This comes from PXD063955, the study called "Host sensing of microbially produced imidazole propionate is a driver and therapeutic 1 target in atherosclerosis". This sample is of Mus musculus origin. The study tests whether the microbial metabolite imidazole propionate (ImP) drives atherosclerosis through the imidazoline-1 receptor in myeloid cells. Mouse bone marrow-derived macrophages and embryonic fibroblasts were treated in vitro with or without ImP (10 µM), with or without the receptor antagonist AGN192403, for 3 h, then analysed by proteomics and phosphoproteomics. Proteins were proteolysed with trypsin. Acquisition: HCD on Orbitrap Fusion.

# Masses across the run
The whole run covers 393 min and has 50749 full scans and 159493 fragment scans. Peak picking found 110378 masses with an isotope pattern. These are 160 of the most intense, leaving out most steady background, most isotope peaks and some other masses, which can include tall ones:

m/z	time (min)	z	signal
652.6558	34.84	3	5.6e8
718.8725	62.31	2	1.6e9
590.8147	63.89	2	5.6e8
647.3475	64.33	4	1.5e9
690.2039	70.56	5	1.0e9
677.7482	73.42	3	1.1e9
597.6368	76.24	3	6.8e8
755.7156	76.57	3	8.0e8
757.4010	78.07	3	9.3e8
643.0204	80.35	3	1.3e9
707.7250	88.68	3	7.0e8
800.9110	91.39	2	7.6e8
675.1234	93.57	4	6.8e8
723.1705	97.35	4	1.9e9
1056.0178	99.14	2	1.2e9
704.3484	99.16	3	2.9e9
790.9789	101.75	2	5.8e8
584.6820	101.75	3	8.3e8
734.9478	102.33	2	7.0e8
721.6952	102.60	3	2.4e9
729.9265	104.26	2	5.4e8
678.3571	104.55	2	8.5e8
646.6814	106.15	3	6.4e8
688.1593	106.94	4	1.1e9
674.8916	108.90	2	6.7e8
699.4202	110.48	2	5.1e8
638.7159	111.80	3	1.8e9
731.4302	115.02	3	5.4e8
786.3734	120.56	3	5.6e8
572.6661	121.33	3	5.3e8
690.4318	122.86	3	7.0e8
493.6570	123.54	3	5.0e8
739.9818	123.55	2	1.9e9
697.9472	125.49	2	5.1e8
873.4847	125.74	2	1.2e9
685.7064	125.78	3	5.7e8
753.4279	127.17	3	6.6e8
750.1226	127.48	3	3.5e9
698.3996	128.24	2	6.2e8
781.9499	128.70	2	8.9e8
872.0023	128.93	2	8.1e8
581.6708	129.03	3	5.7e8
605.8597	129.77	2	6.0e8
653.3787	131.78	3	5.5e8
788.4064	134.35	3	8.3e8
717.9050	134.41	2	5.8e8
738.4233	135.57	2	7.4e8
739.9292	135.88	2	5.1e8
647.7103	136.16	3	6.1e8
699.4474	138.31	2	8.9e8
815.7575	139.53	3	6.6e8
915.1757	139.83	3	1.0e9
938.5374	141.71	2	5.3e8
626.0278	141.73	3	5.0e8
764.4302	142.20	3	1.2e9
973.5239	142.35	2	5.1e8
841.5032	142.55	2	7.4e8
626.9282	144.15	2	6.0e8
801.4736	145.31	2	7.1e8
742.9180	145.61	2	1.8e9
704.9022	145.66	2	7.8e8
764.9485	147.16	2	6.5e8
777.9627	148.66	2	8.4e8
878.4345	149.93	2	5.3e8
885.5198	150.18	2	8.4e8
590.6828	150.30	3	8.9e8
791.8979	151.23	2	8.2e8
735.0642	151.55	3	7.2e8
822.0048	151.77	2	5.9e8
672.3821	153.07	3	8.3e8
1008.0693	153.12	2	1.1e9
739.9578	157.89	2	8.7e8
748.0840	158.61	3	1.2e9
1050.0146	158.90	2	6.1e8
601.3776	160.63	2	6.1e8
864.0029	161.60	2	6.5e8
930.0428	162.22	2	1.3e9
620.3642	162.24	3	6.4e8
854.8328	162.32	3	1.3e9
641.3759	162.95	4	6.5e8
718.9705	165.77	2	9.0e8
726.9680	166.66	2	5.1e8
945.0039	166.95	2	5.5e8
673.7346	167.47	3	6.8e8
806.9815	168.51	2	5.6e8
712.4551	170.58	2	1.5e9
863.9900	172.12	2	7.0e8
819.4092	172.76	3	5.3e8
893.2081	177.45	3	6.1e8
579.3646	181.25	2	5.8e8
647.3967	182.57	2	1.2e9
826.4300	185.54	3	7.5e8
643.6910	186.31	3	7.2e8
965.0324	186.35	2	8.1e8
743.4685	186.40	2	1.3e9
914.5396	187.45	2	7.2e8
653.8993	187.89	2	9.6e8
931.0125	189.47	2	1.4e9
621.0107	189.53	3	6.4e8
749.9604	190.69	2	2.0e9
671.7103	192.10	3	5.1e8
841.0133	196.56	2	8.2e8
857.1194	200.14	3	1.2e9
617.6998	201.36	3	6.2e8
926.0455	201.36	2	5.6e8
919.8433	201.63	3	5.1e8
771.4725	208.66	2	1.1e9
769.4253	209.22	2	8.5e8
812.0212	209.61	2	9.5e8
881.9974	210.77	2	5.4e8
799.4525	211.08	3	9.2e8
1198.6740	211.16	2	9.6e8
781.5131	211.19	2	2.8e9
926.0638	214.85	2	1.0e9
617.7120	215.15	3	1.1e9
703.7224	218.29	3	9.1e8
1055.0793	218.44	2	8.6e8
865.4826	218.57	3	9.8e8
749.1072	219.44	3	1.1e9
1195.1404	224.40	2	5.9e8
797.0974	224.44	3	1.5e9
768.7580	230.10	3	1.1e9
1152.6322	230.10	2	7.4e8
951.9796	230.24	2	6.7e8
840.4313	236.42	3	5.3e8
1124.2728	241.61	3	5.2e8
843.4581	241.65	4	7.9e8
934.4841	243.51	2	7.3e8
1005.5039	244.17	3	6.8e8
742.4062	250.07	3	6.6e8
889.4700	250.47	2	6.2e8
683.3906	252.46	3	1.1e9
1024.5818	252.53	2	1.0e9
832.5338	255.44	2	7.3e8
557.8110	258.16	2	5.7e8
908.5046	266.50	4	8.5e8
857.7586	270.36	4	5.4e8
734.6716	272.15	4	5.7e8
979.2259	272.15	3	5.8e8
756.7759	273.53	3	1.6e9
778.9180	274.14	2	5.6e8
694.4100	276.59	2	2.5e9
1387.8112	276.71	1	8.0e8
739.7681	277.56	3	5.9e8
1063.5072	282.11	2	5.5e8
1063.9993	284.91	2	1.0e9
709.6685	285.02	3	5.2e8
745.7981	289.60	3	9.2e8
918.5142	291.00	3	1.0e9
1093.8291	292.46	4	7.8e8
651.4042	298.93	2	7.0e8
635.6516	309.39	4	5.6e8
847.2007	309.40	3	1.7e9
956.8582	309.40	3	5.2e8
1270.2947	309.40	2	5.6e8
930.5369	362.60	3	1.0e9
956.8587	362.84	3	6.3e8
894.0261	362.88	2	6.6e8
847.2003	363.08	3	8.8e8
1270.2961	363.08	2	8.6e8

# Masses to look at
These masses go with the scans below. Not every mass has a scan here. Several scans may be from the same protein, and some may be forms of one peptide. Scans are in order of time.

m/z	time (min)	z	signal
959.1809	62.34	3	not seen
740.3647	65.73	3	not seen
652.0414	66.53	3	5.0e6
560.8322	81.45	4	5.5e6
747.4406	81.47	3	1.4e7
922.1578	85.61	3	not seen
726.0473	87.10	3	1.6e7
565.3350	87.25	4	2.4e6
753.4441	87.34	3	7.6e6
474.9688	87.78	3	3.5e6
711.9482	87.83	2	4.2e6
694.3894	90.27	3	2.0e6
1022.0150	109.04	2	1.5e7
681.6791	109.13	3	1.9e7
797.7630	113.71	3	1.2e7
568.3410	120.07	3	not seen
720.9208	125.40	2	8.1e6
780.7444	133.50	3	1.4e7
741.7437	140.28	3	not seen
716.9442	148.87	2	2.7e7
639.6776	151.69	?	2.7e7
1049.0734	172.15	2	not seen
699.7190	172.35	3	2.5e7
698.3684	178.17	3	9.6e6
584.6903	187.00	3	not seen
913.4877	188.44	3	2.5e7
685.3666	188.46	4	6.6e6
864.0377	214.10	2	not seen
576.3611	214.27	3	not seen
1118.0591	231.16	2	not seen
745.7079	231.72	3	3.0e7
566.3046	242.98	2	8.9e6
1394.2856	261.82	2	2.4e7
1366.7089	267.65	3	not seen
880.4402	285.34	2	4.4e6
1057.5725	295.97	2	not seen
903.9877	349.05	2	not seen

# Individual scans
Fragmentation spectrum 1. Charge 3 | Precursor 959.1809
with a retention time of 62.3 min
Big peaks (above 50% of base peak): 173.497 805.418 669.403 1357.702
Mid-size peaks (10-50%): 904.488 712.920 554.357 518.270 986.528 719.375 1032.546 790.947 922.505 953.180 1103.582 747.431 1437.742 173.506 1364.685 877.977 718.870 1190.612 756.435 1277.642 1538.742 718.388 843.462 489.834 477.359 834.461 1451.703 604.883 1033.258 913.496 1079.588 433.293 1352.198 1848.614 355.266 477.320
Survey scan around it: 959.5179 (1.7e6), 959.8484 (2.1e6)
Leading candidate: (tmtpro)-K(tmtpro)GALETESSSSSAQVSTVGQASR
Estimated probability: 99%
Source protein: Trinucleotide repeat-containing gene 6B protein (Tnrc6b, Q8BKI2)
Fragment annotation:
518.270 → y5+
718.388 → y7+ +TV
805.418 → y8+ +S
904.488 → y9+ +V
1032.546 → y10+ +Q
1103.582 → y11+ +A
1190.612 → y12+ +S
1277.642 → y13+ +S
1364.685 → y14+ +S
1451.703 → y15+ +S
1538.742 → y16+ +S
433.293 → b3++ +(tmtpro)-K(tmtpro)GA
489.834 → b4++ +L
554.357 → b5++ +E
604.883 → b6++ +T
669.403 → b7++ +E
712.920 → b8++ +S
756.435 → b9++ +S
843.462 → b11++ +SS
922.505 → b13++ +SA
986.528 → b14++ +Q
1079.588 → b16++ +VS
747.431 → b9-H2O++
790.947 → b10-H2O++
834.461 → b11-H2O++
877.977 → b12-H2O++
913.496 → b13-H2O++
953.180 → precursor-H2O+++

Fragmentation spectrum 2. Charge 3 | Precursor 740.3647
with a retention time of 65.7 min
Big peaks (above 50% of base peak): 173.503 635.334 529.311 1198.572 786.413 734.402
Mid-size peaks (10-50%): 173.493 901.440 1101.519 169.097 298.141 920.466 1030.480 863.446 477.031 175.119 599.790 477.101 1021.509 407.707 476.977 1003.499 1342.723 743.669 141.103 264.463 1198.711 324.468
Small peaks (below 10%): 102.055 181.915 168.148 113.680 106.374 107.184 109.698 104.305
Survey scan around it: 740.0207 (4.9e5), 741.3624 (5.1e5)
Leading candidate: (tmtpro)-SENVEGTPAEDGAEPGSLR
Estimated probability: 99%
Source protein: DNA topoisomerase 2-alpha (Top2a, Q01320)
Fragment annotation:
175.119 → y1+ +R
529.311 → y5+
786.413 → y8+ +GAE
901.440 → y9+ +D
1030.480 → y10+ +E
1101.519 → y11+ +A
1198.572 → y12+ +P
599.790 → y12++
635.334 → b3+ +(tmtpro)-SEN
734.402 → b4+ +V
863.446 → b5+ +E
920.466 → b6+ +G
1021.509 → b7+ +T
1003.499 → b7-H2O+
141.103 → internal PA-CO
169.097 → internal PA
298.141 → internal PAE
102.055 → Imm-E

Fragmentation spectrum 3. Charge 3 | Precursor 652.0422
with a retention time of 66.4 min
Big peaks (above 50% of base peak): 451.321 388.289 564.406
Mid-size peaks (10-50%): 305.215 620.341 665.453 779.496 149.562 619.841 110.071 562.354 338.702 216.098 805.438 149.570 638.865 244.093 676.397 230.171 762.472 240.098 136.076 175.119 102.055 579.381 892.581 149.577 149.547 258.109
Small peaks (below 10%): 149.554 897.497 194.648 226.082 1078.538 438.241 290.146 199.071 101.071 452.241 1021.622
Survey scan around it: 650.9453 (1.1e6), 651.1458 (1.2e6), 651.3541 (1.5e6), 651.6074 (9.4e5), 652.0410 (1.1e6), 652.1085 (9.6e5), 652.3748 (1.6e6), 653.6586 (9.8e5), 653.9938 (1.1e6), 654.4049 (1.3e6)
Leading candidate: NEK(tmtpro)EQELNTLK(tmtpro)
Estimated probability: 99%
Source protein: DNA topoisomerase 2-alpha (Top2a, Q01320)
Fragment annotation:
451.321 → y1+ +K(tmtpro)
564.406 → y2+ +L
665.453 → y3+ +T
779.496 → y4+ +N
892.581 → y5+ +L
1021.622 → y6+ +E
244.093 → b2+ +NE
676.397 → b3+ +K(tmtpro)
338.702 → b3++
805.438 → b4+ +E
762.472 → y4-NH3+
226.082 → b2-H2O+
216.098 → a2+
240.098 → internal EQ-H2O
258.109 → internal EQ
562.354 → internal EK(tmtpro)
101.071 → Imm-Q
102.055 → Imm-E
305.215 → intact tag

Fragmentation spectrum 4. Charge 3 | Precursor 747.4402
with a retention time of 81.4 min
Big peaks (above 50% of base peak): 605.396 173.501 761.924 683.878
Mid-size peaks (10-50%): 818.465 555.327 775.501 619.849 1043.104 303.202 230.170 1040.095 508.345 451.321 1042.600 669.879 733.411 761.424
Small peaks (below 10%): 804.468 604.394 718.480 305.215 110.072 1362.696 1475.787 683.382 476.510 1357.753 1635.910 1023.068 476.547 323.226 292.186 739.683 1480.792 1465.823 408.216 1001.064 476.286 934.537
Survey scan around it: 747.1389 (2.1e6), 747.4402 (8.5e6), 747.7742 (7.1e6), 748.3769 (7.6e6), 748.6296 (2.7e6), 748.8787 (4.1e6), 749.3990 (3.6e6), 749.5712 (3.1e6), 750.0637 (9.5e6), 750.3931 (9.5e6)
Leading candidate: (tmtpro)-EK(tmtpro)QDEQVGLPGK(tmtpro)
Estimated probability: 99%
Source protein: DNA topoisomerase 2-alpha (Top2a, Q01320)
Fragment annotation:
451.321 → y1+ +K(tmtpro)
508.345 → y2+ +G
605.396 → y3+ +P
303.202 → y3++
718.480 → y4+ +L
775.501 → y5+ +G
555.327 → b4++
619.849 → b5++ +E
683.878 → b6++ +Q
1465.823 → b7+ +V
733.411 → b7++
761.924 → b8++ +G
1635.910 → b9+ +L
818.465 → b9++
305.215 → intact tag

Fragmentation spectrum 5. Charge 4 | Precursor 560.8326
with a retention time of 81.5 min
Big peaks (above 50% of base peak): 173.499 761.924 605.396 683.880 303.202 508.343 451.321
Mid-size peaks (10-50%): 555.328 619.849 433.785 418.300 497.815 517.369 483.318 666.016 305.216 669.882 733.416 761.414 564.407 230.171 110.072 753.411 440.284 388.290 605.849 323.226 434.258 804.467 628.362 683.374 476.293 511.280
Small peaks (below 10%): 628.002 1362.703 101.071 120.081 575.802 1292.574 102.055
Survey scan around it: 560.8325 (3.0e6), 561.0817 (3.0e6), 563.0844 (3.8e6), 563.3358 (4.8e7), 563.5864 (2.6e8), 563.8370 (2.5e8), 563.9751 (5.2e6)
The same neutral mass as scan 4, at another charge and at about the same time. Recurring here: scan 4's b5++, b6++, b7++, b8++, y1+, y2+, y3+ and y3++.
Leading candidate: (tmtpro)-EK(tmtpro)QDEQVGLPGK(tmtpro)
Estimated probability: 99%
Source protein: DNA topoisomerase 2-alpha (Top2a, Q01320)
Fragment annotation:
451.321 → y1+ +K(tmtpro)
508.343 → y2+ +G
605.396 → y3+ +P
303.202 → y3++
434.258 → b1+ +(tmtpro)-E
433.785 → b2++ +K(tmtpro)
497.815 → b3++ +Q
555.328 → b4++ +D
619.849 → b5++ +E
683.880 → b6++ +Q
733.416 → b7++ +V
761.924 → b8++ +G
753.411 → b8-NH3++
101.071 → Imm-Q
102.055 → Imm-E
305.216 → intact tag

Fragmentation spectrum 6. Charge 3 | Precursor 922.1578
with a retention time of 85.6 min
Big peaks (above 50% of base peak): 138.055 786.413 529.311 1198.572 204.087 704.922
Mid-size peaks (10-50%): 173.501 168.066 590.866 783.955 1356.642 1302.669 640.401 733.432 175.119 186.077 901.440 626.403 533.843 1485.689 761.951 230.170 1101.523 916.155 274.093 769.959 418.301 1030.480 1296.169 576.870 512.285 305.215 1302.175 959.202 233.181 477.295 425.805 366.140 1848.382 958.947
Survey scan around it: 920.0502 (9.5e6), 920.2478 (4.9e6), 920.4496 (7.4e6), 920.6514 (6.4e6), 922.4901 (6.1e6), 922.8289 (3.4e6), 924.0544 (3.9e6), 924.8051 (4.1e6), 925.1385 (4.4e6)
Relative to scan 2, this peptide measures about 545.38 Da heavier. Recurring here: scan 2's y1+, y5+, y8+, y9+, y10+, y11+ and y12+.
Leading candidate: (tmtpro)-IK(tmtpro)SENVEGTPAEDGAEPGSLR
Estimated probability: 99%
Source protein: DNA topoisomerase 2-alpha (Top2a, Q01320)
Fragment annotation:
175.119 → y1+ +R
529.311 → y5+
786.413 → y8+ +GAE
901.440 → y9+ +D
1030.480 → y10+ +E
1101.523 → y11+ +A
1198.572 → y12+ +P
1356.642 → y14+ +GT
1485.689 → y15+ +E
418.301 → b1+ +(tmtpro)-I
425.805 → b2++ +K(tmtpro)
533.843 → b4++ +SE
590.866 → b5++ +N
640.401 → b6++ +V
704.922 → b7++ +E
733.432 → b8++ +G
783.955 → b9++ +T
512.285 → y5-NH3+
916.155 → precursor-H2O+++
305.215 → intact tag

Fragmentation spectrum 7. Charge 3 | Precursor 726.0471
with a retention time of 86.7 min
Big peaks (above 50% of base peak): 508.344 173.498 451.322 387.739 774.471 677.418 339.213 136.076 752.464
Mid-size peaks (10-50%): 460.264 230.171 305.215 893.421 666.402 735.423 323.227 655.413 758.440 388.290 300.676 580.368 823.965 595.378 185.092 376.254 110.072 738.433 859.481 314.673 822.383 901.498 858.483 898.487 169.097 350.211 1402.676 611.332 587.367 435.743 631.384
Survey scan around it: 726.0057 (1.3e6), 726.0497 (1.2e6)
Leading candidate: (tmtpro)-ADTDDAPVPAPAGDQK(tmtpro)
Estimated probability: 90%
Source protein: Nucleobindin-1 (Nucb1, Q02819)
Fragment annotation:
451.322 → y1+ +K(tmtpro)
460.264 → y6++
376.254 → b1+ +(tmtpro)-A
822.383 → b5+
893.421 → b6+ +A
305.215 → intact tag

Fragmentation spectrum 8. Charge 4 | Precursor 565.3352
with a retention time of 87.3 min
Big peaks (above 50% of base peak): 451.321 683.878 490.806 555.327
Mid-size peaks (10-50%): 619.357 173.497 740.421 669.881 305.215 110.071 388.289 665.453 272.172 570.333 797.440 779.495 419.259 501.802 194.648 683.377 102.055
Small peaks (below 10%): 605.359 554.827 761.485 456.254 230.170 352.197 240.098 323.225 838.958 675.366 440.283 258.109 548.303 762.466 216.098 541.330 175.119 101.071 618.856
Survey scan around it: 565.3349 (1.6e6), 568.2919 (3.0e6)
Against scan 3, this peptide measures about 304.21 Da heavier. The peaks in common include that scan's y1+, y3+ and y4+. Moved by the same mass, divided by the ion's charge: that scan's b2+ to 548.303, b3++ to 490.806.
Leading candidate: (tmtpro)-NEK(tmtpro)EQELNTLK(tmtpro)
Estimated probability: 99%
Source protein: DNA topoisomerase 2-alpha (Top2a, Q01320)
Fragment annotation:
451.321 → y1+ +K(tmtpro)
665.453 → y3+ +TL
779.495 → y4+ +N
419.259 → b1+ +(tmtpro)-N
548.303 → b2+ +E
490.806 → b3++ +K(tmtpro)
555.327 → b4++ +E
619.357 → b5++ +Q
683.878 → b6++ +E
740.421 → b7++ +L
797.440 → b8++ +N
761.485 → y4-H2O+
762.466 → y4-NH3+
675.366 → b6-NH3++
838.958 → b9-H2O++
216.098 → internal NT
240.098 → internal EQ-H2O
258.109 → internal EQ
101.071 → Imm-Q
102.055 → Imm-E
305.215 → intact tag

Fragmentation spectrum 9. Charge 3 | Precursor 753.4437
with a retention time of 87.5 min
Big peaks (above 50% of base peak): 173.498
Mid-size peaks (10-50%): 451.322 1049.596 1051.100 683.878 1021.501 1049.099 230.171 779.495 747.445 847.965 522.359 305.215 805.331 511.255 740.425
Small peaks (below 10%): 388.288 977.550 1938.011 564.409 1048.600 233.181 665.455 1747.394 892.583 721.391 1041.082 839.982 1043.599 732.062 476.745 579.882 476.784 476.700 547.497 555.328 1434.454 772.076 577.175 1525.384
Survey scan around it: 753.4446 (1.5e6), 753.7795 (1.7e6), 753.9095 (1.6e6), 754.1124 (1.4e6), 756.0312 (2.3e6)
Same neutral mass as scan 8, in a different charge state and at about the same time. The peaks in common include scan 8's b4++, b6++, b7++, y1+, y3+ and y4+.
Leading candidate: (tmtpro)-NEK(tmtpro)EQELNTLK(tmtpro)
Estimated probability: 99%
Source protein: DNA topoisomerase 2-alpha (Top2a, Q01320)
Fragment annotation:
451.322 → y1+ +K(tmtpro)
564.409 → y2+ +L
665.455 → y3+ +T
779.495 → y4+ +N
892.583 → y5+ +L
555.328 → b4++
683.878 → b6++ +QE
740.425 → b7++ +L
847.965 → b9++ +NT
747.445 → precursor-H2O+++
305.215 → intact tag

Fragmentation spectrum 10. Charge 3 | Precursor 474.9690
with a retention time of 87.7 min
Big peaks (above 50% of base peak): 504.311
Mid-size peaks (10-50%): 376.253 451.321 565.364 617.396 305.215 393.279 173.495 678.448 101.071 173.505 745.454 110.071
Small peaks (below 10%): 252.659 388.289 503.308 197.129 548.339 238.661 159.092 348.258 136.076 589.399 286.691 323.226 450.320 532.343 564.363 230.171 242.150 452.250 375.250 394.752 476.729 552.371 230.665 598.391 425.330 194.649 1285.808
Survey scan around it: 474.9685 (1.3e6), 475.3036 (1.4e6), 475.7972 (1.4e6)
Leading candidate: (tmtpro)-AQIQLNK(tmtpro)
Estimated probability: 98%
Source protein: DNA topoisomerase 2-alpha (Top2a, Q01320)
Fragment annotation:
451.321 → y1+ +K(tmtpro)
565.364 → y2+ +N
678.448 → y3+ +L
376.253 → b1+ +(tmtpro)-A
504.311 → b2+ +Q
617.396 → b3+ +I
745.454 → b4+ +Q
548.339 → y2-NH3+
348.258 → a1+
589.399 → a3+
242.150 → internal QI
101.071 → Imm-Q
305.215 → intact tag

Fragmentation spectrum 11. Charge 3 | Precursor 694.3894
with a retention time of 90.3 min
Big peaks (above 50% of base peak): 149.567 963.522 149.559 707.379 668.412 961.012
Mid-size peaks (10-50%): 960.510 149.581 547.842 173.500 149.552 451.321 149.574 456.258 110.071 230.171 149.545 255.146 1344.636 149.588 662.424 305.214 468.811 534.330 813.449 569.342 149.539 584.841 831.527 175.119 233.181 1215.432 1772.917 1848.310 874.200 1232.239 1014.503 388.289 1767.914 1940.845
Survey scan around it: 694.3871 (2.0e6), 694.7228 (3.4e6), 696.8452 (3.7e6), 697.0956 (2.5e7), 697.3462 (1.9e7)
Leading candidate: (tmtpro)-K(tmtpro)AQMC(cam)ADVLPSPR
Estimated probability: 99%
Source protein: DNA topoisomerase 2-alpha (Top2a, Q01320)
Fragment annotation:
175.119 → y1+ +R
456.258 → y4+ +PSP
569.342 → y5+ +L
668.412 → y6+ +V
1014.503 → y9+ +C(cam)AD
1344.636 → y12+ +AQM
468.811 → b3++ +(tmtpro)-K(tmtpro)AQ
534.330 → b4++ +M
707.379 → b7++ +C(cam)AD
813.449 → b9++ +VL
255.146 → y2-NH3+
305.214 → intact tag

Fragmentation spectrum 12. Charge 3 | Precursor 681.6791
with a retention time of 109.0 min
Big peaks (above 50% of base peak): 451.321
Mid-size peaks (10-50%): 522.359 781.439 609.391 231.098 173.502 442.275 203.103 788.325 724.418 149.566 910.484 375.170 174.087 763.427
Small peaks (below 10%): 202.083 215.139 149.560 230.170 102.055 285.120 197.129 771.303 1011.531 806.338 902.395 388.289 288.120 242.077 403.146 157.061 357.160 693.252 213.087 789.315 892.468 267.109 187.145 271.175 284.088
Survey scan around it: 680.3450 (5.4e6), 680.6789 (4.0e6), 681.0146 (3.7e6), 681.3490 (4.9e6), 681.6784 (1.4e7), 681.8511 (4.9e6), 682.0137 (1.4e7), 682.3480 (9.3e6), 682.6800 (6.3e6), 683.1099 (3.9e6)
Leading candidate: NSTEC(cam)TLILTEGDSAK(tmtpro)
Estimated probability: 99%
Source protein: DNA topoisomerase 2-alpha (Top2a, Q01320)
Fragment annotation:
451.321 → y1+ +K(tmtpro)
522.359 → y2+ +A
609.391 → y3+ +S
724.418 → y4+ +D
781.439 → y5+ +G
910.484 → y6+ +E
1011.531 → y7+ +T
202.083 → b2+ +NS
693.252 → b6+
806.338 → b7+ +L
763.427 → y5-H2O+
892.468 → y6-H2O+
285.120 → b3-H2O+
788.325 → b7-H2O+
789.315 → b7-NH3+
902.395 → b8-NH3+
174.087 → a2+
187.145 → internal TL-CO
197.129 → internal TL-H2O
203.103 → internal TE-CO
213.087 → internal TE-H2O
215.139 → internal TL
231.098 → internal TE
288.120 → internal TEG
357.160 → internal C(cam)TL-H2O
375.170 → internal C(cam)TL
403.146 → internal TEGD
102.055 → Imm-E

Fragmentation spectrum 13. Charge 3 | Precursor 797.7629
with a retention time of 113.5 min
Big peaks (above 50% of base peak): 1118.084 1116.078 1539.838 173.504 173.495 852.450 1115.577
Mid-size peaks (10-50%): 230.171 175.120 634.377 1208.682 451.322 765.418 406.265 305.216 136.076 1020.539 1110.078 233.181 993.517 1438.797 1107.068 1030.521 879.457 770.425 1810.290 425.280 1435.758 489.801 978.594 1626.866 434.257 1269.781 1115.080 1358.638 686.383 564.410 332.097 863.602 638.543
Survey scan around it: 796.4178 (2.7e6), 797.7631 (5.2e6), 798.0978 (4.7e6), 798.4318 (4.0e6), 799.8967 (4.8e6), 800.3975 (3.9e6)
Leading candidate: (tmtpro)-TVEMSPAYTEEELK(tmtpro)R
Estimated probability: 99%
Source protein: Nucleobindin-1 (Nucb1, Q02819)
Fragment annotation:
175.120 → y1+ +R
425.280 → y4++ +ELK(tmtpro)
978.594 → y5+ +E
489.801 → y5++
1208.682 → y7+ +TE
686.383 → y8++ +Y
1539.838 → y10+ +PA
770.425 → y10++
1626.866 → y11+ +S
879.457 → y12++ +M
993.517 → y14++ +VE
406.265 → b1+ +(tmtpro)-T
634.377 → b3+ +VE
765.418 → b4+ +M
852.450 → b5+ +S
1020.539 → b7+ +PA
136.076 → Imm-Y
305.216 → intact tag

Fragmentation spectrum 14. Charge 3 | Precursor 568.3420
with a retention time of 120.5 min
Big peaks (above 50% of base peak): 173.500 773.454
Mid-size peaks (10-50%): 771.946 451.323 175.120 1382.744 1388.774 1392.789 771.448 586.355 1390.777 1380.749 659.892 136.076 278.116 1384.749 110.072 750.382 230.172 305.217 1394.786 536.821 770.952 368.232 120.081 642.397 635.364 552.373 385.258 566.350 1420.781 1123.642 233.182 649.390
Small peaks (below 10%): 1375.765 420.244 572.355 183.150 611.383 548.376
Leading candidate: (tmtpro)-DK(tmtpro)YGVFPLR
Estimated probability: 99%
Source protein: DNA topoisomerase 2-alpha (Top2a, Q01320)
Fragment annotation:
175.120 → y1+ +R
385.258 → y3+ +PL
642.397 → y8++
420.244 → b1+ +(tmtpro)-D
536.821 → b4++ +K(tmtpro)YG
586.355 → b5++ +V
659.892 → b6++ +F
368.232 → y3-NH3+
120.081 → Imm-F
136.076 → Imm-Y
305.217 → intact tag

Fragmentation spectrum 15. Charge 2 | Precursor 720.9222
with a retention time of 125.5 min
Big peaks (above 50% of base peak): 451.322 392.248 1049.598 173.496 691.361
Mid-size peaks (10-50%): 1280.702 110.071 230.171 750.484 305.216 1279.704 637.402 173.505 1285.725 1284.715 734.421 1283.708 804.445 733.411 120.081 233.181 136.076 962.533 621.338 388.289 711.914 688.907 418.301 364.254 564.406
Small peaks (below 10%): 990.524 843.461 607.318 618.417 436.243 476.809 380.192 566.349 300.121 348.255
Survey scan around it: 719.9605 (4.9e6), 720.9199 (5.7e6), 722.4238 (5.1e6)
Leading candidate: (tmtpro)-SPSDLWK(tmtpro)
Estimated probability: 90%
Source protein: DNA topoisomerase 2-alpha (Top2a, Q01320) (or a close relative)
Fragment annotation:
451.322 → y1+ +K(tmtpro)
637.402 → y2+ +W
750.484 → y3+ +L
1049.598 → y6+ +PSD
392.248 → b1+ +(tmtpro)-S
691.361 → b4+ +PSD
804.445 → b5+ +L
990.524 → b6+ +W
364.254 → a1+
962.533 → a6+
711.914 → precursor-H2O++
300.121 → internal PSD
305.216 → intact tag

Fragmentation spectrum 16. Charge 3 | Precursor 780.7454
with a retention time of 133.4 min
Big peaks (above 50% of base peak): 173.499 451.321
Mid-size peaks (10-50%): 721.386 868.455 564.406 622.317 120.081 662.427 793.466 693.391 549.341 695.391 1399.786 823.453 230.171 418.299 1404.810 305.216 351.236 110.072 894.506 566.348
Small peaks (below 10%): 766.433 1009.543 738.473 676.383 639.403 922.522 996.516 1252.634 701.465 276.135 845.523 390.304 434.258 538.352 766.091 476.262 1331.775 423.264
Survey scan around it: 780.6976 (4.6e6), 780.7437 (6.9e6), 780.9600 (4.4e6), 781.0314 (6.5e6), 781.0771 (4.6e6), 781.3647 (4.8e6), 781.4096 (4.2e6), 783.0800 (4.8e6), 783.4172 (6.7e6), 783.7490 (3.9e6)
Leading candidate: (tmtpro)-IMIMTDQDQDGSHIK(tmtpro)
Estimated probability: 99%
Source protein: DNA topoisomerase 2-alpha (Top2a, Q01320) (or a close relative)
Fragment annotation:
451.321 → y1+ +K(tmtpro)
564.406 → y2+ +I
701.465 → y3+ +H
351.236 → y3++
845.523 → y5+ +GS
423.264 → y5++
418.299 → b1+ +(tmtpro)-I
549.341 → b2+ +M
662.427 → b3+ +I
793.466 → b4+ +M
1009.543 → b6+ +TD
1252.634 → b8+ +QD
390.304 → a1+
110.072 → Imm-H
305.216 → intact tag
Probably mixed in: (tmtpro)-EELFVTSK(tmtpro), 2+, precursor 780.96. Ions: y2+ 538.352, y3+ 639.403, b3+ 676.383, y4+ 738.473, b4+ 823.453, b5+ 922.522

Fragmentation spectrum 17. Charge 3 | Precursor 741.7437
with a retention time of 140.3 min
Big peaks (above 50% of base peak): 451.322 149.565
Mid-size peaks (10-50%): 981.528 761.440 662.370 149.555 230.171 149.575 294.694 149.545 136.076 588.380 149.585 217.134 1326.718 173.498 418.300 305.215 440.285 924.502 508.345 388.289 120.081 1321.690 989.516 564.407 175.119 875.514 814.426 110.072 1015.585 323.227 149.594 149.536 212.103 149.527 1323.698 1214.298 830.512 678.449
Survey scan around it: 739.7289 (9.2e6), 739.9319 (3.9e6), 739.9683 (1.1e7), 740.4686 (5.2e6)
Leading candidate: (tmtpro)-IEDVYGLNGQIEHK(tmtpro)
Estimated probability: 99%
Source protein: Lipid droplet-associated hydrolase (Ldah, Q8BVA5)
Fragment annotation:
451.322 → y1+ +K(tmtpro)
588.380 → y2+ +H
294.694 → y2++
830.512 → y4+ +IE
1015.585 → y6+ +GQ
418.300 → b1+ +(tmtpro)-I
662.370 → b3+ +ED
761.440 → b4+ +V
924.502 → b5+ +Y
981.528 → b6+ +G
110.072 → Imm-H
136.076 → Imm-Y
305.215 → intact tag

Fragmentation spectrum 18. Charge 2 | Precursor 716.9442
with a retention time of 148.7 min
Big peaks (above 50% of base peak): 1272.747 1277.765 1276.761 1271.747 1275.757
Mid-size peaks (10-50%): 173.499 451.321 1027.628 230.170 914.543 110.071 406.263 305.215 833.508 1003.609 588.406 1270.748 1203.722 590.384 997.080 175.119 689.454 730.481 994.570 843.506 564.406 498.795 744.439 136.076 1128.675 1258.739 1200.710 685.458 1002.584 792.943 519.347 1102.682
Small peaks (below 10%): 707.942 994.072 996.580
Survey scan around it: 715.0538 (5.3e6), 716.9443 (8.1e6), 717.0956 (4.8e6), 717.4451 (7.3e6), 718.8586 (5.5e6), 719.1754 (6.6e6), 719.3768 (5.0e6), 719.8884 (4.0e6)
Leading candidate: (tmtpro)-TLAVSGLGVVGR
Estimated probability: 99%
Source protein: DNA topoisomerase 2-alpha (Top2a, Q01320)
Fragment annotation:
175.119 → y1+ +R
744.439 → y8+
843.506 → y9+ +V
914.543 → y10+ +A
1027.628 → y11+ +L
406.263 → b1+ +(tmtpro)-T
519.347 → b2+ +L
590.384 → b3+ +A
689.454 → b4+ +V
833.508 → b6+ +SG
1003.609 → b8+ +LG
1102.682 → b9+ +V
707.942 → precursor-H2O++
305.215 → intact tag

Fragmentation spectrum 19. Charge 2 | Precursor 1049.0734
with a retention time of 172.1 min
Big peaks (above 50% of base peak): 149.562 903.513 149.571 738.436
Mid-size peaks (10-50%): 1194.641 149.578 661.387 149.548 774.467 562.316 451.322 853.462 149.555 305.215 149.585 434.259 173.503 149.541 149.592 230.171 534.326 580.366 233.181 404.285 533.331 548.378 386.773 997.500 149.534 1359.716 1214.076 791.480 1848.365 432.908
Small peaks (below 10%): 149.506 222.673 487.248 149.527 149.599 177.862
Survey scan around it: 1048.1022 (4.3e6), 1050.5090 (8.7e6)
Leading candidate: (tmtpro)-EQVLEPMLN(deam)GTEK(tmtpro)
Estimated probability: 99%
Source protein: DNA topoisomerase 2-alpha (Top2a, Q01320)
Fragment annotation:
451.322 → y1+ +K(tmtpro)
580.366 → y2+ +E
738.436 → y4+ +GT
853.462 → y5+ +N(deam)
1194.641 → y8+ +PML
434.259 → b1+ +(tmtpro)-E
562.316 → b2+ +Q
661.387 → b3+ +V
774.467 → b4+ +L
903.513 → b5+ +E
1359.716 → b9+
534.326 → a2+
305.215 → intact tag

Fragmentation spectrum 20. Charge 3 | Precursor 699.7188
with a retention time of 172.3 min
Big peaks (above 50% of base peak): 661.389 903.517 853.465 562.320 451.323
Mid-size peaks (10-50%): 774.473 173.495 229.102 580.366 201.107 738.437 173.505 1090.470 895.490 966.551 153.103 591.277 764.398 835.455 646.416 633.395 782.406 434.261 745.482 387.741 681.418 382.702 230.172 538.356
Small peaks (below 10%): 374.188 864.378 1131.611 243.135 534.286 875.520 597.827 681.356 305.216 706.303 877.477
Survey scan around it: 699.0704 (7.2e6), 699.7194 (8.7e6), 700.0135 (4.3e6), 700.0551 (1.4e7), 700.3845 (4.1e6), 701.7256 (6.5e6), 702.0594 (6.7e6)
The same neutral mass as scan 19, in a different charge state and at about the same time. Recurring here: that scan's b2+, b3+, b4+, b5+, y1+, y2+, y4+ and y5+.
Leading candidate: (tmtpro)-EQVLEPMLN(deam)GTEK(tmtpro)
Estimated probability: 99%
Source protein: DNA topoisomerase 2-alpha (Top2a, Q01320)
Fragment annotation:
451.323 → y1+ +K(tmtpro)
580.366 → y2+ +E
681.418 → y3+ +T
738.437 → y4+ +G
853.465 → y5+ +N(deam)
966.551 → y6+ +L
597.827 → y8++ +PM
434.261 → b1+ +(tmtpro)-E
562.320 → b2+ +Q
661.389 → b3+ +V
774.473 → b4+ +L
903.517 → b5+ +E
1131.611 → b7+ +PM
835.455 → y5-H2O+
633.395 → a3+
875.520 → a5+
201.107 → internal PM-CO
229.102 → internal PM
243.135 → internal LE
305.216 → intact tag

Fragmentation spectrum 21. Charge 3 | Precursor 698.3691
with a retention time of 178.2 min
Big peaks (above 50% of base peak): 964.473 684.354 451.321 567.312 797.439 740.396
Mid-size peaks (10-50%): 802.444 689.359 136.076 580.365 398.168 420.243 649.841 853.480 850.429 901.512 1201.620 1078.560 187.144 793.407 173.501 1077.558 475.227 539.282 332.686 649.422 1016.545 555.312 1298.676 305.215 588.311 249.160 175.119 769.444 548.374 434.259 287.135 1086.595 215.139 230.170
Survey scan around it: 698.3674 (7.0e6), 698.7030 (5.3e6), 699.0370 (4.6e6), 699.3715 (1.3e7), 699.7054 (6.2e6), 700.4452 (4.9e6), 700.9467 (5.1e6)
Leading candidate: (tmtpro)-DFPEGNIYLC(cam)EK(tmtpro)
Estimated probability: 99%
Source protein: Lipid droplet-associated hydrolase (Ldah, Q8BVA5)
Fragment annotation:
451.321 → y1+ +K(tmtpro)
580.365 → y2+ +E
740.396 → y3+ +C(cam)
853.480 → y4+ +L
1016.545 → y5+ +Y
420.243 → b1+ +(tmtpro)-D
567.312 → b2+ +F
793.407 → b4+ +PE
850.429 → b5+ +G
964.473 → b6+ +N
1077.558 → b7+ +I
398.168 → internal PEGN
136.076 → Imm-Y
305.215 → intact tag
1078.560 → b7+ isotope

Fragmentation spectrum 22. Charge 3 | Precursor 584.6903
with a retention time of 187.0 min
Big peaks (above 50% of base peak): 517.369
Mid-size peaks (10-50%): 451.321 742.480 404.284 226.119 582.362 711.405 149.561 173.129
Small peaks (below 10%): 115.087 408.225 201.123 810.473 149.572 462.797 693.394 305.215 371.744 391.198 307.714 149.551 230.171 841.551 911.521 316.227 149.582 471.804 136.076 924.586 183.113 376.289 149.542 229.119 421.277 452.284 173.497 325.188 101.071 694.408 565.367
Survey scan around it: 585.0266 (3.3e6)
Leading candidate: (tmtpro)-VIPQVTVEMK(tmtpro)
Estimated probability: 99%
Source protein: DNA topoisomerase 2-alpha (Top2a, Q01320)
Fragment annotation:
451.321 → y1+ +K(tmtpro)
582.362 → y2+ +M
711.405 → y3+ +E
810.473 → y4+ +V
911.521 → y5+ +T
404.284 → b1+ +(tmtpro)-V
517.369 → b2+ +I
742.480 → b4+ +PQ
841.551 → b5+ +V
693.394 → y3-H2O+
924.586 → b6-H2O+
376.289 → a1+
173.129 → internal VT-CO
183.113 → internal VT-H2O
201.123 → internal VT
226.119 → internal PQ
229.119 → internal VE
325.188 → internal PQV
101.071 → Imm-Q
305.215 → intact tag

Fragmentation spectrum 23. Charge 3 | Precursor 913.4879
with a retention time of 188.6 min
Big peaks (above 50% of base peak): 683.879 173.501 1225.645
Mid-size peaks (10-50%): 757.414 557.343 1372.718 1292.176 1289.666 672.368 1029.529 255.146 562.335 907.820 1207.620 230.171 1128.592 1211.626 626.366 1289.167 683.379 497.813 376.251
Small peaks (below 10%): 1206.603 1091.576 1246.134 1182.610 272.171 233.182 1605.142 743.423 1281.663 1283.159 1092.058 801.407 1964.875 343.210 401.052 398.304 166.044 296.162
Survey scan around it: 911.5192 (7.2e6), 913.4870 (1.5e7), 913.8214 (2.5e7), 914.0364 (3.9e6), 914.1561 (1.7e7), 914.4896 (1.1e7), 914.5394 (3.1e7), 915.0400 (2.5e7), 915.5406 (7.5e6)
Leading candidate: (tmtpro)-AK(tmtpro)GEEQDFPVDLEDTIAPR
Estimated probability: 99%
Source protein: DNA topoisomerase 2-alpha (Top2a, Q01320)
Fragment annotation:
272.171 → y2+ +PR
343.210 → y3+ +A
557.343 → y5+ +TI
672.368 → y6+ +D
801.407 → y7+ +E
1029.529 → y9+ +DL
1128.592 → y10+ +V
1225.645 → y11+ +P
1372.718 → y12+ +F
376.251 → b1+ +(tmtpro)-A
497.813 → b4++ +K(tmtpro)GE
562.335 → b5++ +E
626.366 → b6++ +Q
683.879 → b7++ +D
757.414 → b8++ +F
255.146 → y2-NH3+
907.820 → precursor-NH3+++

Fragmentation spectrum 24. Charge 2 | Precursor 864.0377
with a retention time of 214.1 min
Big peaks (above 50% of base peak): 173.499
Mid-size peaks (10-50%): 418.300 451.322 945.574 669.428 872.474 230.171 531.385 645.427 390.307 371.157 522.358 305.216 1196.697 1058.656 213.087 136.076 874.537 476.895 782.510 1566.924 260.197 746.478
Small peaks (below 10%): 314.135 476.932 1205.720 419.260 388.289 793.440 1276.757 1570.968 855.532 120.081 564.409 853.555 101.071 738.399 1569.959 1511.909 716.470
Leading candidate: (tmtpro)-LINTQAIFAK(tmtpro)
Estimated probability: 99%
Source protein: Deoxyhypusine synthase (Dhps, Q3TXU5)
Fragment annotation:
451.322 → y1+ +K(tmtpro)
522.358 → y2+ +A
669.428 → y3+ +F
782.510 → y4+ +I
853.555 → y5+ +A
1196.697 → y8+ +NTQ
418.300 → b1+ +(tmtpro)-L
531.385 → b2+ +I
645.427 → b3+ +N
746.478 → b4+ +T
874.537 → b5+ +Q
945.574 → b6+ +A
1058.656 → b7+ +I
1205.720 → b8+ +F
1276.757 → b9+ +A
390.307 → a1+
855.532 → precursor-NH3++
101.071 → Imm-Q
120.081 → Imm-F
305.216 → intact tag

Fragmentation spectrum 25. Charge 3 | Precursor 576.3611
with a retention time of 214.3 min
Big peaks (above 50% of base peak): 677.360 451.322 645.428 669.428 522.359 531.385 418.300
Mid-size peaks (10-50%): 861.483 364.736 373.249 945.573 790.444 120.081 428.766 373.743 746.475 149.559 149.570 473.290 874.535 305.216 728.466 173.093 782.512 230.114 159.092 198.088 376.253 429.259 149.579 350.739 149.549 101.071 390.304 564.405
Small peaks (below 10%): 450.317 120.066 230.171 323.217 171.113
The same neutral mass as scan 24, in a different charge state and at about the same time. The peaks in common include that scan's b3+, b4+, b5+, b6+, y1+, y2+, y3+ and y4+.
Leading candidate: (tmtpro)-LINTQAIFAK(tmtpro)
Estimated probability: 99%
Source protein: Deoxyhypusine synthase (Dhps, Q3TXU5)
Fragment annotation:
451.322 → y1+ +K(tmtpro)
522.359 → y2+ +A
669.428 → y3+ +F
782.512 → y4+ +I
418.300 → b1+ +(tmtpro)-L
531.385 → b2+ +I
645.428 → b3+ +N
746.475 → b4+ +T
874.535 → b5+ +Q
945.573 → b6+ +A
728.466 → b4-H2O+
390.304 → a1+
230.114 → internal TQ
101.071 → Imm-Q
120.081 → Imm-F
305.216 → intact tag

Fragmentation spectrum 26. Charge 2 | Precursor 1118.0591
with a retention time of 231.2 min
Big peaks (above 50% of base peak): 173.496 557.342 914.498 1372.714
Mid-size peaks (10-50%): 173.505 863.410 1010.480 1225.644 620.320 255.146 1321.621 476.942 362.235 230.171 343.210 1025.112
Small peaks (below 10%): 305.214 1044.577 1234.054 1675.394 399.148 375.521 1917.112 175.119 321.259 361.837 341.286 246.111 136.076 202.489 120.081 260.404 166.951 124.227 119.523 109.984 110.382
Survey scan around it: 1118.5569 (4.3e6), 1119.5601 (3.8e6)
Compared with scan 23, the neutral mass is about 503.34 Da lighter. The peaks in common include scan 23's y3+, y5+, y11+ and y12+.
Leading candidate: (tmtpro)-GEEQDFPVDLEDTIAPR
Estimated probability: 99%
Source protein: DNA topoisomerase 2-alpha (Top2a, Q01320)
Fragment annotation:
175.119 → y1+ +R
343.210 → y3+ +AP
557.342 → y5+ +TI
914.498 → y8+ +LED
1225.644 → y11+ +PVD
1372.714 → y12+ +F
362.235 → b1+ +(tmtpro)-G
620.320 → b3+ +EE
863.410 → b5+ +QD
1010.480 → b6+ +F
1321.621 → b9+ +PVD
255.146 → y2-NH3+
120.081 → Imm-F
305.214 → intact tag

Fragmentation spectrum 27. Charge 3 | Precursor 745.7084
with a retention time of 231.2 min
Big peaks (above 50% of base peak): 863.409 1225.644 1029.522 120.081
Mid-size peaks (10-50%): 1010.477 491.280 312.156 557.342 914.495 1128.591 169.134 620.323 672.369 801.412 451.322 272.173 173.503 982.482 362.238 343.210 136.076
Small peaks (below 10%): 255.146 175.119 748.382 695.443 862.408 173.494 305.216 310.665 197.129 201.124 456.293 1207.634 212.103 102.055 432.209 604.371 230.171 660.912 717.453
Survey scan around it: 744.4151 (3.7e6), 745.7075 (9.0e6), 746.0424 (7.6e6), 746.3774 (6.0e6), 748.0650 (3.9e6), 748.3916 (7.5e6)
The same neutral mass as scan 26, at another charge and at about the same time. Shared peaks include that scan's b3+, b5+, b6+, y1+, y3+, y5+, y8+ and y11+.
Leading candidate: (tmtpro)-GEEQDFPVDLEDTIAPR
Estimated probability: 99%
Source protein: DNA topoisomerase 2-alpha (Top2a, Q01320)
Fragment annotation:
175.119 → y1+ +R
272.173 → y2+ +P
343.210 → y3+ +A
456.293 → y4+ +I
557.342 → y5+ +T
672.369 → y6+ +D
801.412 → y7+ +E
914.495 → y8+ +L
1029.522 → y9+ +D
1128.591 → y10+ +V
1225.644 → y11+ +P
362.238 → b1+ +(tmtpro)-G
491.280 → b2+ +E
620.323 → b3+ +E
748.382 → b4+ +Q
863.409 → b5+ +D
1010.477 → b6+ +F
255.146 → y2-NH3+
1207.634 → y11-H2O+
982.482 → a6+
169.134 → internal PV-CO
197.129 → internal PV
312.156 → internal PVD
102.055 → Imm-E
120.081 → Imm-F
305.216 → intact tag

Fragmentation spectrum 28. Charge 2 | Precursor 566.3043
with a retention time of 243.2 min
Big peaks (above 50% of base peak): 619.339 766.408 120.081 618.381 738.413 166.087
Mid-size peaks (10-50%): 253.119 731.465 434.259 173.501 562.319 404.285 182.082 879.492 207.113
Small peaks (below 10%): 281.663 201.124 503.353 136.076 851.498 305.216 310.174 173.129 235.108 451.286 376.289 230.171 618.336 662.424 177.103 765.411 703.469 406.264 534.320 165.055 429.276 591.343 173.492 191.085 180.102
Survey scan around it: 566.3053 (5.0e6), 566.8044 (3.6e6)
Leading candidate: (tmtpro)-EQGFLSF
Estimated probability: 99%
Source protein: ADP/ATP translocase 1 (Slc25a4, P48962)
Fragment annotation:
166.087 → y1+ +F
253.119 → y2+ +S
434.259 → b1+ +(tmtpro)-E
562.319 → b2+ +Q
619.339 → b3+ +G
766.408 → b4+ +F
879.492 → b5+ +L
235.108 → y2-H2O+
406.264 → a1+
534.320 → a2+
591.343 → a3+
738.413 → a4+
851.498 → a5+
173.129 → internal LS-CO
201.124 → internal LS
120.081 → Imm-F
305.216 → intact tag

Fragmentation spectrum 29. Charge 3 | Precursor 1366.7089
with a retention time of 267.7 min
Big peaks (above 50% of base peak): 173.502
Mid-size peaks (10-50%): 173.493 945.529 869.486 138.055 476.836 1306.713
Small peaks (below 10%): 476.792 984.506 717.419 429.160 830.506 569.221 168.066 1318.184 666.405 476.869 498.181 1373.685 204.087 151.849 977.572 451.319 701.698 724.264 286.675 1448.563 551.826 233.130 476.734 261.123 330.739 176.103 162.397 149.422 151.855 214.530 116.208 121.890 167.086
Leading candidate: (tmtpro)-GIQNIDPESDPYVTPGSVLGGTTTSPIVDTDHQLLR picked at isotope +1
Estimated probability: 60%
Source protein: Trinucleotide repeat-containing gene 6B protein (Tnrc6b, Q8BKI2), if the peptide is right
Fragment annotation:
666.405 → y5+
1306.713 → y11+
717.419 → b4+
830.506 → b5+ +I
945.529 → b6+ +D
1373.685 → b10+

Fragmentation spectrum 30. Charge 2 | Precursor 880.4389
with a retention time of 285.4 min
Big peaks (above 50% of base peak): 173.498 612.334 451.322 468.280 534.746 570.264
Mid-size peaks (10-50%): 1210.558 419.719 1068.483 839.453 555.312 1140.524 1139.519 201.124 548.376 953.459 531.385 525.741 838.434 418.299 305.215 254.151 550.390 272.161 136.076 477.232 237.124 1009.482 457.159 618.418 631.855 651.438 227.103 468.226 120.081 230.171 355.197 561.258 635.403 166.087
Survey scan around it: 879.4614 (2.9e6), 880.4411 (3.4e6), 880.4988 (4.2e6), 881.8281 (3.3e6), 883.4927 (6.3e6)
Leading candidate: (tmtpro)-YSGPEDDAAISLAF
Estimated probability: 99%
Source protein: DNA topoisomerase 2-alpha (Top2a, Q01320)
Fragment annotation:
166.087 → y1+ +F
237.124 → y2+ +A
468.280 → b1+ +(tmtpro)-Y
555.312 → b2+ +S
612.334 → b3+ +G
838.434 → b5+ +PE
953.459 → b6+ +D
1068.483 → b7+ +D
1139.519 → b8+ +A
1210.558 → b9+ +A
254.151 → internal AIS-H2O
272.161 → internal AIS
457.159 → internal PEDD
120.081 → Imm-F
136.076 → Imm-Y
305.215 → intact tag
1140.524 → b8+ isotope

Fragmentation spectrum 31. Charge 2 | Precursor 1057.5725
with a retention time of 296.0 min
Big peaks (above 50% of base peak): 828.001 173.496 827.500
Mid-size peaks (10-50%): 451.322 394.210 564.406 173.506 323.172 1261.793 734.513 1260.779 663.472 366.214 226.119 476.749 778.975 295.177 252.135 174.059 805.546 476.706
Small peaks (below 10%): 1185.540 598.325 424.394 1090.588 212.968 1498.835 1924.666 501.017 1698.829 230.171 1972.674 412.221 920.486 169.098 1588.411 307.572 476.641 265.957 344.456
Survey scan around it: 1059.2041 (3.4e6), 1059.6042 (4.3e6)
Leading candidate: (ac)-MEGTPPGAAPSSALAAVLK(tmtpro)
Estimated probability: 90%
Source protein: Deoxyhypusine synthase (Dhps, Q3TXU5)
Fragment annotation:
451.322 → y1+ +K(tmtpro)
564.406 → y2+ +L
663.472 → y3+ +V
734.513 → y4+ +A
805.546 → y5+ +A
1260.779 → y10+
778.975 → y14++
827.500 → y15++ +P
174.059 → b1+ +(ac)-M
226.119 → internal PGA
252.135 → internal PPG
323.172 → internal PPGA
394.210 → internal PPGAA
828.001 → y15++ isotope
1261.793 → y10+ isotope

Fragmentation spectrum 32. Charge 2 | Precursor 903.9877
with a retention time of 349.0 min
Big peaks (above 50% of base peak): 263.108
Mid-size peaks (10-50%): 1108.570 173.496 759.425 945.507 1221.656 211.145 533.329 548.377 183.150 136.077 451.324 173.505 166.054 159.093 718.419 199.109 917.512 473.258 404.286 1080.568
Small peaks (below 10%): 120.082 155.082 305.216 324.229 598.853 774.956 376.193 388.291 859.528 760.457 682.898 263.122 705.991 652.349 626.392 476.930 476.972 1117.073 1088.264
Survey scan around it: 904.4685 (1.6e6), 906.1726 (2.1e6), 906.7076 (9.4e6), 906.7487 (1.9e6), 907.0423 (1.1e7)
Leading candidate: (tmtpro)-VEPEWYIPIIPM(ox)
Estimated probability: 98%
Source protein: DNA topoisomerase 2-alpha (Top2a, Q01320) (or a close relative)
Fragment annotation:
166.054 → y1+ +M(ox)
263.108 → y2+ +P
376.193 → y3+ +I
404.286 → b1+ +(tmtpro)-V
533.329 → b2+ +E
759.425 → b4+ +PE
945.507 → b5+ +W
1108.570 → b6+ +Y
1221.656 → b7+ +I
199.109 → y2-CH4SO+
917.512 → a5+
183.150 → internal IP-CO
211.145 → internal IP
324.229 → internal IPI
136.077 → Imm-Y
159.093 → Imm-W
305.216 → intact tag

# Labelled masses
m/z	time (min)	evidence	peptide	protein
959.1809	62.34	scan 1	(tmtpro)-K(tmtpro)GALETESSSSSAQVSTVGQASR	Tnrc6b
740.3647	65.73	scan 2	(tmtpro)-SENVEGTPAEDGAEPGSLR	Top2a
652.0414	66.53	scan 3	NEK(tmtpro)EQELNTLK(tmtpro)	Top2a
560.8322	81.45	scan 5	(tmtpro)-EK(tmtpro)QDEQVGLPGK(tmtpro)	Top2a
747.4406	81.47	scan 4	(tmtpro)-EK(tmtpro)QDEQVGLPGK(tmtpro)	Top2a
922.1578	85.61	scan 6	(tmtpro)-IK(tmtpro)SENVEGTPAEDGAEPGSLR	Top2a
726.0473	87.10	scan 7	(tmtpro)-ADTDDAPVPAPAGDQK(tmtpro)	Nucb1
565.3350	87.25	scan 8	(tmtpro)-NEK(tmtpro)EQELNTLK(tmtpro)	Top2a
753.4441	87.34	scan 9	(tmtpro)-NEK(tmtpro)EQELNTLK(tmtpro)	Top2a
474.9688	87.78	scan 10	(tmtpro)-AQIQLNK(tmtpro)	Top2a
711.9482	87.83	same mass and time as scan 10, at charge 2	(tmtpro)-AQIQLNK(tmtpro)	Top2a
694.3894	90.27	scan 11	(tmtpro)-K(tmtpro)AQMC(cam)ADVLPSPR	Top2a
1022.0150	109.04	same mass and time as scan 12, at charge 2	NSTEC(cam)TLILTEGDSAK(tmtpro)	Top2a
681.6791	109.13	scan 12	NSTEC(cam)TLILTEGDSAK(tmtpro)	Top2a
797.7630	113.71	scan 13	(tmtpro)-TVEMSPAYTEEELK(tmtpro)R	Nucb1
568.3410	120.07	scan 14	(tmtpro)-DK(tmtpro)YGVFPLR	Top2a
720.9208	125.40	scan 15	(tmtpro)-SPSDLWK(tmtpro)	Top2a (or a close relative)
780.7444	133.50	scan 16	(tmtpro)-IMIMTDQDQDGSHIK(tmtpro)	Top2a (or a close relative)
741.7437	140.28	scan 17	(tmtpro)-IEDVYGLNGQIEHK(tmtpro)	Ldah
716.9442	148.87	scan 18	(tmtpro)-TLAVSGLGVVGR	Top2a
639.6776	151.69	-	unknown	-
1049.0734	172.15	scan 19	(tmtpro)-EQVLEPMLN(deam)GTEK(tmtpro)	Top2a
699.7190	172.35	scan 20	(tmtpro)-EQVLEPMLN(deam)GTEK(tmtpro)	Top2a
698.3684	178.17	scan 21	(tmtpro)-DFPEGNIYLC(cam)EK(tmtpro)	Ldah
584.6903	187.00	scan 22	(tmtpro)-VIPQVTVEMK(tmtpro)	Top2a
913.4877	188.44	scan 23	(tmtpro)-AK(tmtpro)GEEQDFPVDLEDTIAPR	Top2a
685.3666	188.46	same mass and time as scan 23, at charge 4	(tmtpro)-AK(tmtpro)GEEQDFPVDLEDTIAPR	Top2a
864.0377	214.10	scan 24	(tmtpro)-LINTQAIFAK(tmtpro)	Dhps
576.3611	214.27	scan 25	(tmtpro)-LINTQAIFAK(tmtpro)	Dhps
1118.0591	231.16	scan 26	(tmtpro)-GEEQDFPVDLEDTIAPR	Top2a
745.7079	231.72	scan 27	(tmtpro)-GEEQDFPVDLEDTIAPR	Top2a
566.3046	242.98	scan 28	(tmtpro)-EQGFLSF	Slc25a4
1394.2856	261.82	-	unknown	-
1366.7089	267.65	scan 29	(tmtpro)-GIQNIDPESDPYVTPGSVLGGTTTSPIVDTDHQLLR picked at isotope +1 (uncertain)	Tnrc6b, if the peptide is right
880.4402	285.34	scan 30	(tmtpro)-YSGPEDDAAISLAF	Top2a
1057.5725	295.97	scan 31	(ac)-MEGTPPGAAPSSALAAVLK(tmtpro)	Dhps
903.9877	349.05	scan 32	(tmtpro)-VEPEWYIPIIPM(ox)	Top2a (or a close relative)

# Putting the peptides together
- Scans 2, 3, 4, 5, 6, 8, 9, 10, 11, 12, 14, 15, 16, 18, 19, 20, 22, 23, 26, 27, 30 and 32: 17 peptides of DNA topoisomerase 2-alpha (Top2a, Q01320). These scans cover residues 418-424, 450-486, 535-549, 639-652, 835-846, 936-948, 1146-1156, 1159-1165, 1182-1193, 1201-1213, 1217-1226, 1237-1257 and 1487-1505 of its 1528 residues. 3 of the peptides could also come from a close relative.
- Scans 7 and 13: 2 peptides of Nucleobindin-1 (Nucb1, Q02819). These scans cover residues 334-348 and 420-435 of its 459 residues.
- Scans 17 and 21: 2 peptides of Lipid droplet-associated hydrolase (Ldah, Q8BVA5). These scans cover residues 107-120 and 286-297 of its 326 residues.
- Scans 24, 25 and 31: 2 peptides of Deoxyhypusine synthase (Dhps, Q3TXU5). These scans cover residues 1-19 and 265-274 of its 369 residues.